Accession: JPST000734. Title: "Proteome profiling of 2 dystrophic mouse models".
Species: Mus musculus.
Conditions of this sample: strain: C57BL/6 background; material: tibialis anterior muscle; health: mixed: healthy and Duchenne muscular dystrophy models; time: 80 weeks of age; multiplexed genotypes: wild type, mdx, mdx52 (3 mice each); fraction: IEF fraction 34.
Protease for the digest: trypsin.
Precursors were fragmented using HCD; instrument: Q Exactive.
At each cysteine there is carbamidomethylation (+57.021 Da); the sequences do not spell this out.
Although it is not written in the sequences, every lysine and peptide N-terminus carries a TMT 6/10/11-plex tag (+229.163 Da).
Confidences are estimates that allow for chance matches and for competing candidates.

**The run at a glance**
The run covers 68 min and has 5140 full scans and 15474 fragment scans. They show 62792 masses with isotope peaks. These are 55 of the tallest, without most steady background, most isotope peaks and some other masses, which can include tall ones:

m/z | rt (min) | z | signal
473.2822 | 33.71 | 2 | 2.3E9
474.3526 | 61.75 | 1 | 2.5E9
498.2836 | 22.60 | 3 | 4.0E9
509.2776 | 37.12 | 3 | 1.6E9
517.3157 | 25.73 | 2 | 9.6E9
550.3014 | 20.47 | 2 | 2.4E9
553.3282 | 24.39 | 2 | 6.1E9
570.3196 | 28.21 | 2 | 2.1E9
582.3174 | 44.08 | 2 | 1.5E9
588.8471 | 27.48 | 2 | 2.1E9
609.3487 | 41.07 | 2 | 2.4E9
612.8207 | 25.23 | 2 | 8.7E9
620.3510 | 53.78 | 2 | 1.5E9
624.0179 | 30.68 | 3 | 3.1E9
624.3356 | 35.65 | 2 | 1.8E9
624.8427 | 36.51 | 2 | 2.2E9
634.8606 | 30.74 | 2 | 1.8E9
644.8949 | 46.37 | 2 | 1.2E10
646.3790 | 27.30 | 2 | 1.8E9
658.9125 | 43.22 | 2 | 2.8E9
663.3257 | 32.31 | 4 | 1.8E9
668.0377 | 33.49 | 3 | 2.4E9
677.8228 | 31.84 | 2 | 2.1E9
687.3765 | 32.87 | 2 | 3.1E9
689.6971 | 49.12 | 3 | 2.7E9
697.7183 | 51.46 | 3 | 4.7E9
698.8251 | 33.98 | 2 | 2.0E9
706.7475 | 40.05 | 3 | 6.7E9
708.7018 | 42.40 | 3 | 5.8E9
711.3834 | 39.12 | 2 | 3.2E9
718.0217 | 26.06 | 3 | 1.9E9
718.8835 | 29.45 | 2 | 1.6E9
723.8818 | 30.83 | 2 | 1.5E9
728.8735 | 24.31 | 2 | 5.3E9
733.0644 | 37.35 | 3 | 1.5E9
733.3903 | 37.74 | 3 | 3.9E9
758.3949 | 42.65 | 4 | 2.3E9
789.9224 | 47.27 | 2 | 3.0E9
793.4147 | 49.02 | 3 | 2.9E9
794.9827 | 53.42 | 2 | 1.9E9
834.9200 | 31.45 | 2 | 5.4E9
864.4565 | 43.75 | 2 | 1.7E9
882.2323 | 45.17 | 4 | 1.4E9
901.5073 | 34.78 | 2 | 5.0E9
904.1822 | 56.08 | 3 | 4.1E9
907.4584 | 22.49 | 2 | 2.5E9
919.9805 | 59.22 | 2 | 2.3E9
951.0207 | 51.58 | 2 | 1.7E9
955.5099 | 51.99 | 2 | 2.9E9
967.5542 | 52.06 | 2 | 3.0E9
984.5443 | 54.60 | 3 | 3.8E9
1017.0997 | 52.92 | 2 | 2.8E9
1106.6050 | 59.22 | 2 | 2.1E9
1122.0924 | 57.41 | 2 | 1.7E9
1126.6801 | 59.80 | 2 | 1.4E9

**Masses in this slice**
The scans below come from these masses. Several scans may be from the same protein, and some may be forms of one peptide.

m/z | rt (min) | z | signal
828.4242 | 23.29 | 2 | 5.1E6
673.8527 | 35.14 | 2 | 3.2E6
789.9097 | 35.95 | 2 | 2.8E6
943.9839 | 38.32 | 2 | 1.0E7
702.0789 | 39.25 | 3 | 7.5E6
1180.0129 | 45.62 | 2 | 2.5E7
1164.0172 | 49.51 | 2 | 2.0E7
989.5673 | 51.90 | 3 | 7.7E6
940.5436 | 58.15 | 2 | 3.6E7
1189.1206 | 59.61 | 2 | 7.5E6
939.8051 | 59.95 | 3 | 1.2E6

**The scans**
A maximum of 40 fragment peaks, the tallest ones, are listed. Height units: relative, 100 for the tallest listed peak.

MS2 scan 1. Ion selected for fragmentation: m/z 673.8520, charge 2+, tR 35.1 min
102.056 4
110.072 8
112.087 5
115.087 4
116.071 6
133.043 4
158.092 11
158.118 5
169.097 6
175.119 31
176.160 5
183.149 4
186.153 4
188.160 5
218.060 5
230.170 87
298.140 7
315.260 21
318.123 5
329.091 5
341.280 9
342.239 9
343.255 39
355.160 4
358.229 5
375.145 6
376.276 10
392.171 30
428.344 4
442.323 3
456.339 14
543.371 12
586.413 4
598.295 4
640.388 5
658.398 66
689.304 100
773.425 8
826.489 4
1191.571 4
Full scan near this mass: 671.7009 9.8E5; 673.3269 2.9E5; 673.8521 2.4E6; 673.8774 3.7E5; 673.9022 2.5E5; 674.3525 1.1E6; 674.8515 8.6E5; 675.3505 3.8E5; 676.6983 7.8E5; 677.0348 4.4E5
Best hit: LLSDPAEGCR
Probability: 99%
Source protein: Dynein axonemal assembly factor 5 (Dnaaf5, B9EJR8)
Explained peaks:
mz,ion
102.06,Imm-E
112.09,Imm-R-NH3
133.04,Imm-C(cam)
158.09,y1-NH3
169.10,internal-PA
175.12,y1
218.06,internal-GC
230.17,tag ion
298.14,internal-PAE
315.26,a1
318.12,y2-NH3
343.26,b1
355.16,internal-PAEG
375.15,y3-NH3
392.17,y3
428.34,a2
456.34,b2
543.37,b3
640.39,b4-H2O
658.40,b4
689.30,y6
826.49,b6

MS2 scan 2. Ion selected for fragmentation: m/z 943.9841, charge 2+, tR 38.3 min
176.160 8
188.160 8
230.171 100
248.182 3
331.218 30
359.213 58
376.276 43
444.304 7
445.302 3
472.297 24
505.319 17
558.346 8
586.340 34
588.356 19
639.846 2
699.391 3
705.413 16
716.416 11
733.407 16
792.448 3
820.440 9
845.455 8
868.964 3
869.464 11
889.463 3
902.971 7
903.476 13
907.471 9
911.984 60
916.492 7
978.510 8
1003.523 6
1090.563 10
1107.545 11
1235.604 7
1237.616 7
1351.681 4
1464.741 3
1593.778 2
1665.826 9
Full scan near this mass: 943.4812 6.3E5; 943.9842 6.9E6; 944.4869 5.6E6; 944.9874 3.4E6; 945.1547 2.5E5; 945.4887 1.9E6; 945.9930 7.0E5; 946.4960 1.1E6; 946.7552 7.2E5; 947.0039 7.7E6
Best hit: ELNFSSAEQM[Oxidation]EK
Probability: 99%
Source protein: Retinal rod rhodopsin-sensitive cGMP 3',5'-cyclic phosphodiesterase subunit delta (Pde6d, O55057)
Explained peaks:
mz,ion
230.17,tag ion
331.22,a1
359.21,b1
376.28,y1
444.30,a2
472.30,b2
505.32,y2
558.35,a3
586.34,b3
588.36,y3-CH4SO
705.41,a4
716.42,y4-CH4SO
733.41,b4
792.45,a5
820.44,b5
845.46,y5-CH4SO
889.46,b6-H2O
907.47,b6
911.98,precursor-CH4SO^2
916.49,y6-CH4SO
978.51,b7
1003.52,y7-CH4SO
1090.56,y8-CH4SO
1107.55,b8
1235.60,b9

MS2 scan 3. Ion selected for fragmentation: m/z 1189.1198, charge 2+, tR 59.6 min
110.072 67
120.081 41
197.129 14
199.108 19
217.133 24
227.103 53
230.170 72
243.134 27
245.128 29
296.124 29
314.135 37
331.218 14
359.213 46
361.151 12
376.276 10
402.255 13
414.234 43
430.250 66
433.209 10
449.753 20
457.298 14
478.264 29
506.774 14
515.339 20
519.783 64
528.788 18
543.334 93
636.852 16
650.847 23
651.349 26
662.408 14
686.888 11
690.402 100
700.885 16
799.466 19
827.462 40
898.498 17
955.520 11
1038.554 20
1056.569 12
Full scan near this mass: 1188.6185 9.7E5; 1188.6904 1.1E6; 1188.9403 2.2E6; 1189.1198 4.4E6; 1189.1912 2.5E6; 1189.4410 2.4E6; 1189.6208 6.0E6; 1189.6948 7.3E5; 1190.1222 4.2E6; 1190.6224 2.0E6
Best hit: EAIFHAGTPFVPESFSGLEL
Probability: 90%
Source protein: Myozenin-3 (Myoz3, Q8R4E4)
Explained peaks:
mz,ion
110.07,Imm-H
120.08,Imm-F
197.13,internal-VP
199.11,internal-TP
217.13,internal-PF-CO
227.10,internal-PE
230.17,tag ion
243.13,y2-H2O
245.13,internal-PF
296.12,internal-PES-H2O
314.14,internal-PES
331.22,a1
359.21,b1
402.26,a2
430.25,b2
515.34,a3
543.33,b3
650.85,b10^2
651.35,b10^2+i
662.41,a4
690.40,b4
799.47,a5
827.46,b5
898.50,b6
955.52,b7
1038.55,b8-H2O
1056.57,b8

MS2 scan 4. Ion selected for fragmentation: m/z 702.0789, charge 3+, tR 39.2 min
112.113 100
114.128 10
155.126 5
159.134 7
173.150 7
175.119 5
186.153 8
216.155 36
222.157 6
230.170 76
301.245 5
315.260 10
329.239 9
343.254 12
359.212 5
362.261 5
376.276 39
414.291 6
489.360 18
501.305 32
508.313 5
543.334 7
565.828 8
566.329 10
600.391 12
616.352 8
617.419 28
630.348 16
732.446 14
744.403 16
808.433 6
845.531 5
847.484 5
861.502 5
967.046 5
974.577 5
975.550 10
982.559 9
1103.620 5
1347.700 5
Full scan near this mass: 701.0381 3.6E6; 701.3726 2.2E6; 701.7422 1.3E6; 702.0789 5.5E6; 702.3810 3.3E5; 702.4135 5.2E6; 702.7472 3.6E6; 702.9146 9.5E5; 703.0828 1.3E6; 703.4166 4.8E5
Best hit: IADKDEEIDQLK
Probability: 75%
Explained peaks:
mz,ion
230.17,tag ion
315.26,a1
343.25,b1
376.28,y1
414.29,b2
489.36,y2
501.31,b5^2
565.83,b6^2
566.33,b6^2+i
600.39,y3-NH3
617.42,y3
630.35,b7^2
732.45,y4
744.40,b9^2
808.43,b10^2
845.53,y5
974.58,y6
1103.62,y7

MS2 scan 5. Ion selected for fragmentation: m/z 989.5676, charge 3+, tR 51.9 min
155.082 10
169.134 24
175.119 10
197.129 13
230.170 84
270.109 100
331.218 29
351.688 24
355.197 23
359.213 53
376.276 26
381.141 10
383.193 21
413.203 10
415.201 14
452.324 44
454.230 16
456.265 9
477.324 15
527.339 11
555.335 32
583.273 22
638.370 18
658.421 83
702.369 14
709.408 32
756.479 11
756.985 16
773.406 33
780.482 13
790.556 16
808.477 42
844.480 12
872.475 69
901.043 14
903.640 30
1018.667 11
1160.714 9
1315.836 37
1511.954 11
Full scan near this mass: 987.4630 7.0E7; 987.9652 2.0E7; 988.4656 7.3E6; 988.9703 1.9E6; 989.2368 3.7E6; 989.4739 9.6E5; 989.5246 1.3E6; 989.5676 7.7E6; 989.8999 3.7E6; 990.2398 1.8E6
Best hit: EPVM[Oxidation]AVPGDLAEPVPSLDLGKK selected as M+1
Probability: 99%
Source protein: Myozenin-3 (Myoz3, Q8R4E4)
Explained peaks:
mz,ion
155.08,internal-PG
169.13,internal-PV-CO
197.13,internal-PV
230.17,tag ion
270.11,internal-PGD
331.22,a1
359.21,b1
376.28,y1
383.19,internal-PGDL
413.20,internal-PSLD
415.20,internal-PVM[Oxidation]A
452.32,y4^2
454.23,internal-PGDLA
456.27,b2
527.34,a3
555.34,b3
583.27,internal-PGDLAE
638.37,b4-CH4SO
658.42,y8^2
702.37,b4
709.41,b5-CH4SO
756.48,y10^2
756.99,y10^2+i
773.41,b5
790.56,y3
808.48,b6-CH4SO
844.48,a6
872.48,b6
903.64,y4
1018.67,y5
1315.84,y8
1511.95,y10

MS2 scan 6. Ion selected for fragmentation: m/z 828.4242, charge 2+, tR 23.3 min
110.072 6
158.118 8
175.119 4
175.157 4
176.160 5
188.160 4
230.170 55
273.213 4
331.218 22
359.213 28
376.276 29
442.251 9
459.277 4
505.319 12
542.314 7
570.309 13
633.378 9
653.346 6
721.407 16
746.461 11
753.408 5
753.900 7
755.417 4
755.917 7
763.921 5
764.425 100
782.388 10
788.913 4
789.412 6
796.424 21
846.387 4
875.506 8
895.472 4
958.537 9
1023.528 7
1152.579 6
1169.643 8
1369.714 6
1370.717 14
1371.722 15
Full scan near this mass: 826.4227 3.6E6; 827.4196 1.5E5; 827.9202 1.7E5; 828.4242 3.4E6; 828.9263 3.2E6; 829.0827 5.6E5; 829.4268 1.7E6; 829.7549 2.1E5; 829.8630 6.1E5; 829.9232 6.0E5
Best hit: EM[Oxidation]QM[Oxidation]ELQEK
Probability: 99%
Source protein: Serine/threonine/tyrosine-interacting-like protein 2 (Styxl2, Q148W8)
Explained peaks:
mz,ion
230.17,tag ion
331.22,a1
359.21,b1
376.28,y1
442.25,b2-CH4SO
505.32,y2
570.31,b3-CH4SO
633.38,y3
746.46,y4
796.42,precursor-CH4SO^2
846.39,b5-CH4SO
875.51,y5
958.54,y6-CH4SO

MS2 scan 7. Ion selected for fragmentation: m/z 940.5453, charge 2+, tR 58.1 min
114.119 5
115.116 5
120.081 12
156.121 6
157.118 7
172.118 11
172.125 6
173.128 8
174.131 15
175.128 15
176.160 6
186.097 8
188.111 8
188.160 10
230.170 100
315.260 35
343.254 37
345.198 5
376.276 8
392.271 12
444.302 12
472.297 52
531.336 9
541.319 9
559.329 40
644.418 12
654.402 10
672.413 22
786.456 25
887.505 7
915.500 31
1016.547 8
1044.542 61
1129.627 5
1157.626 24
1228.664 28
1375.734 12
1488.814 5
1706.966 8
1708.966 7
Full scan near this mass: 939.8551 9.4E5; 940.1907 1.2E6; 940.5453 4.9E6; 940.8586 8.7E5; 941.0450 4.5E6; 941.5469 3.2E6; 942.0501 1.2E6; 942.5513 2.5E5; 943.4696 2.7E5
Best hit: IESLNEELAYLK
Probability: 99%
Source protein: Keratin, type I cytoskeletal 10 (Krt10, P02535) (or a close relative), a common contaminant
Explained peaks:
mz,ion
230.17,tag ion
315.26,a1
343.25,b1
376.28,y1
444.30,a2
472.30,b2
531.34,a3
541.32,b3-H2O
559.33,b3
644.42,a4
654.40,b4-H2O
672.41,b4
786.46,b5
887.51,a6
915.50,b6
1016.55,a7
1044.54,b7
1129.63,a8
1157.63,b8
1228.66,b9

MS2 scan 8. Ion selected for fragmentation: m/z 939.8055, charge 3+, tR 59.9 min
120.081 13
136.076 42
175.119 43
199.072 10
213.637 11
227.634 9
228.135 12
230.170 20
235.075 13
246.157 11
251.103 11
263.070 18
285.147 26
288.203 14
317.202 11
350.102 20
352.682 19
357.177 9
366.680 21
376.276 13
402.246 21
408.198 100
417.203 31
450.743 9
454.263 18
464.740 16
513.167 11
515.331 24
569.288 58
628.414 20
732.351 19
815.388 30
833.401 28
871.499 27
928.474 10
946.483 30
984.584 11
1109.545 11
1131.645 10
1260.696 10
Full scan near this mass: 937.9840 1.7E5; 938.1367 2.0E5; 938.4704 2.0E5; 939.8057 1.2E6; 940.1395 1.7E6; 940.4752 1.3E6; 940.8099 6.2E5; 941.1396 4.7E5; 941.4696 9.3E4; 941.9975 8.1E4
Best hit: SHDYTIYSM[Oxidation]DVEFINEILNIR
Probability: 99%
Source protein: Uncharacterized protein (2310061I04Rik, Q3UM69)
Explained peaks:
mz,ion
120.08,Imm-F
136.08,Imm-Y
175.12,y1
227.63,b2^2
228.14,internal-IN
230.17,tag ion
235.08,internal-SM[Oxidation]
251.10,internal-YS
263.07,internal-M[Oxidation]D
285.15,b3^2
288.20,y2
317.20,b1
350.10,internal-SM[Oxidation]D
357.18,internal-INE
366.68,b4^2
402.25,y3
408.20,b5-H2O^2
417.20,b5^2
454.26,b2
464.74,b6-H2O^2
513.17,internal-YSM[Oxidation]D
515.33,y4
569.29,b3
628.41,y5
732.35,b4
815.39,b5-H2O
833.40,b5
871.50,y7
928.47,b6-H2O
946.48,b6
984.58,y8
1109.55,b7
1131.65,y9
1260.70,y10

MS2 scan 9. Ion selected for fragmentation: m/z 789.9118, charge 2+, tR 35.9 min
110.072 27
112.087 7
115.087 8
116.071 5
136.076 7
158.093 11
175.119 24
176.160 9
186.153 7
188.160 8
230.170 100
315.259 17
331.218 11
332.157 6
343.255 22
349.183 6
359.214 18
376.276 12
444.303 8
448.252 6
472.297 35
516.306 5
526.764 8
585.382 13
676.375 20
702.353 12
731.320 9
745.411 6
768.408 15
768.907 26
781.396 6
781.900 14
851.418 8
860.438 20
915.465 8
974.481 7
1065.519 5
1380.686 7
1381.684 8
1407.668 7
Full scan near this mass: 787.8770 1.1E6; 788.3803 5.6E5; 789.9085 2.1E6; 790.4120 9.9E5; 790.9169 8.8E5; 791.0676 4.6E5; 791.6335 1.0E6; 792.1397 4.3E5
Best hit: LELCDN[Deamidated]RVSSR
Probability: 85%
Source protein: Cytochrome b-c1 complex subunit 6, mitochondrial (Uqcrh, P99028)
Explained peaks:
mz,ion
112.09,Imm-R-NH3
158.09,y1-NH3
175.12,y1
230.17,tag ion
315.26,a1
332.16,y3-NH3
343.26,b1
349.18,y3
444.30,a2
448.25,y4
472.30,b2
585.38,b3
702.35,y6-NH3
745.41,b4
781.40,precursor-NH3^2
860.44,b5

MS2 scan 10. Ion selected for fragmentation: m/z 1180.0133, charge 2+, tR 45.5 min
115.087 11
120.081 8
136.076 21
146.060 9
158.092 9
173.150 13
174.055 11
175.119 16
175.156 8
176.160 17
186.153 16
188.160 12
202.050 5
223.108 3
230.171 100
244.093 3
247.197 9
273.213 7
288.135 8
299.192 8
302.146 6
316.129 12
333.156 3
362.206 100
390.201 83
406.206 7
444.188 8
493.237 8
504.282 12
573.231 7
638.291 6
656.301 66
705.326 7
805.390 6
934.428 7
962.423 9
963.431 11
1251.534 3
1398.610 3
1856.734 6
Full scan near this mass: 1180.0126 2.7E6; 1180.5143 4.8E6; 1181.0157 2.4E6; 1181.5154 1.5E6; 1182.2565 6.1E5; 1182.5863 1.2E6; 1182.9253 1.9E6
Best hit: CPW[Dioxidation]QEFTSYQDYSSGSR
Probability: 40%
Source protein: Myozenin-3 (Myoz3, Q8R4E4), if the peptide is right
Explained peaks:
mz,ion
120.08,Imm-F
136.08,Imm-Y
158.09,y1-NH3
175.12,y1
230.17,tag ion
244.09,internal-QD
288.14,internal-PW[Dioxidation]-CO
302.15,y3-NH3
316.13,internal-PW[Dioxidation]
362.21,a1
390.20,b1
406.21,y4
444.19,internal-PW[Dioxidation]Q
493.24,y5
573.23,internal-PW[Dioxidation]QE
638.29,y6-H2O
656.30,y6
705.33,b3
934.43,a5
962.42,b5
963.43,b5+i

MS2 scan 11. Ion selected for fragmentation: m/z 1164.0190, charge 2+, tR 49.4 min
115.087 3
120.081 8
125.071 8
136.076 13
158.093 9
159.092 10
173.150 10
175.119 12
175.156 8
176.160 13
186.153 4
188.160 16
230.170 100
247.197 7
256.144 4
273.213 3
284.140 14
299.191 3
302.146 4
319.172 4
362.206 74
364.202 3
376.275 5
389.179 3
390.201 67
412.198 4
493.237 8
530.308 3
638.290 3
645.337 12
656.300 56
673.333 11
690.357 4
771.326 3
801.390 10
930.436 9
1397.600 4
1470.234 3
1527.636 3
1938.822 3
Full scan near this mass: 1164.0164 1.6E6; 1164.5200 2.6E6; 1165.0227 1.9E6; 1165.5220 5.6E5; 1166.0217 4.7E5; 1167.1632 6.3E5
Best hit: CPWQEFTSYQDYSSGSR
Probability: 99%
Source protein: Myozenin-3 (Myoz3, Q8R4E4)
Explained peaks:
mz,ion
120.08,Imm-F
136.08,Imm-Y
158.09,y1-NH3
159.09,Imm-W
175.12,y1
230.17,tag ion
256.14,internal-PW-CO
284.14,internal-PW
302.15,y3-NH3
319.17,y3
362.21,a1
389.18,y4-NH3
390.20,b1
412.20,internal-PWQ
493.24,y5
638.29,y6-H2O
645.34,a3
656.30,y6
673.33,b3
771.33,y7
801.39,b4
930.44,b5
1397.60,y12

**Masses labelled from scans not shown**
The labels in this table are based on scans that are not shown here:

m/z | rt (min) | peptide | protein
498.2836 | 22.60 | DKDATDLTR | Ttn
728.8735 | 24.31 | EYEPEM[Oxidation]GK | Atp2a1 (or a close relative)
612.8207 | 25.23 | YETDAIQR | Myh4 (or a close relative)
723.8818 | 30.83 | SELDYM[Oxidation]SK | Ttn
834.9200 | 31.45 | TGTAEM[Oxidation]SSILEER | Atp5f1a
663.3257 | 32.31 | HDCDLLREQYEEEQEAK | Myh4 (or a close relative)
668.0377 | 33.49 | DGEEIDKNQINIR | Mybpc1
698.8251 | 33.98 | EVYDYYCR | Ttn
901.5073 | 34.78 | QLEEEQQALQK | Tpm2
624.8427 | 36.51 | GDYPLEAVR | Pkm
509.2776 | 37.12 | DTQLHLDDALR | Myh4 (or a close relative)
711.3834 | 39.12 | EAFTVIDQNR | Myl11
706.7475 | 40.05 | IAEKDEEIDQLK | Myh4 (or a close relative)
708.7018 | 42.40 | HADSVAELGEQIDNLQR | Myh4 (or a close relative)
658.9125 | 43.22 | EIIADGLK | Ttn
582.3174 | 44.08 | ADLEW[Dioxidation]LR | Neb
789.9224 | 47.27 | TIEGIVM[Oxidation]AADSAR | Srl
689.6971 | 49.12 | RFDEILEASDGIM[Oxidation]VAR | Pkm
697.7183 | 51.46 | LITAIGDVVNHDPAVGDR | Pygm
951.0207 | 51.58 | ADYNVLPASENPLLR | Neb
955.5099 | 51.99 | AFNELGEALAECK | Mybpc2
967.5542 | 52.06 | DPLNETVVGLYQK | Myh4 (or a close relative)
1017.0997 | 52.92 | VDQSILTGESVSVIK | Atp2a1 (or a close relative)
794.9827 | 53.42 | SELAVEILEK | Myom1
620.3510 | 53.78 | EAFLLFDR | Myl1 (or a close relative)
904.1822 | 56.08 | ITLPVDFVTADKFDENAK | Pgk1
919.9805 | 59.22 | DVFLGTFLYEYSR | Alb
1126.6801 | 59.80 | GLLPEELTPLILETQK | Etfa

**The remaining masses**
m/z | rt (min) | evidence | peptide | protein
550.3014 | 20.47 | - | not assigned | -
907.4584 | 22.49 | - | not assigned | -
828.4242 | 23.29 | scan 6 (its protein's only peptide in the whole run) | EM[Oxidation]QM[Oxidation]ELQEK | Styxl2 (rests on one peptide)
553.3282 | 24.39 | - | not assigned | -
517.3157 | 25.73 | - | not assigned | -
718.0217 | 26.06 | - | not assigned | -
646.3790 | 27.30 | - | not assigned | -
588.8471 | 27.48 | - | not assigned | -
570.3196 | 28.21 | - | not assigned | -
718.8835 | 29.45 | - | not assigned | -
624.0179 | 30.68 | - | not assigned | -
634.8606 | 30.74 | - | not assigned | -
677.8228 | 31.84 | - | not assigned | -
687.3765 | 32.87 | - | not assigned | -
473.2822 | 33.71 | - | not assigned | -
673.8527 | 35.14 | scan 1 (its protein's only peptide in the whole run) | LLSDPAEGCR | Dnaaf5 (rests on one peptide)
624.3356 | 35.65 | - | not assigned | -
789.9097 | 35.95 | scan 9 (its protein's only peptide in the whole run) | LELCDN[Deamidated]RVSSR | Uqcrh (rests on one peptide)
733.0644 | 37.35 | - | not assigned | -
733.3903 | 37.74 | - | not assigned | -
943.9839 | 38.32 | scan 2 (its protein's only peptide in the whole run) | ELNFSSAEQM[Oxidation]EK | Pde6d (rests on one peptide)
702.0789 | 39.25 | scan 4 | IADKDEEIDQLK (uncertain) | -
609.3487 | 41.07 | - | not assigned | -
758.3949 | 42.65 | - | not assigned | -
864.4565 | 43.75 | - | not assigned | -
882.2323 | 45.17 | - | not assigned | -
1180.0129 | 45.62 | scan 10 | CPW[Dioxidation]QEFTSYQDYSSGSR (only a guess) | Myoz3, if the peptide is right
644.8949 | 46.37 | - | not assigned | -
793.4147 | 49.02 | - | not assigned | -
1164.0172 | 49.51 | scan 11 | CPWQEFTSYQDYSSGSR | Myoz3
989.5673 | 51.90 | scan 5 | EPVM[Oxidation]AVPGDLAEPVPSLDLGKK selected as M+1 | Myoz3
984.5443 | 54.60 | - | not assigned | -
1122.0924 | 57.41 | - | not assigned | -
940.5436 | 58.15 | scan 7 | IESLNEELAYLK | Krt10 (or a close relative), a contaminant
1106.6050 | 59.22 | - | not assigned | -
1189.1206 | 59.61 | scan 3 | EAIFHAGTPFVPESFSGLEL | Myoz3
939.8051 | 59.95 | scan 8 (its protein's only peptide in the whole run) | SHDYTIYSM[Oxidation]DVEFINEILNIR | Uncharacterized protein (Q3UM69) (rests on one peptide)
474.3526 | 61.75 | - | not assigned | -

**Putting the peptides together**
- Scans 3, 5 and 11: 3 peptides of Myozenin-3 (Myoz3, Q8R4E4). These scans cover residues 8-29, 160-176 and 202-221 of its 245 residues. Scan 10 may belong here too.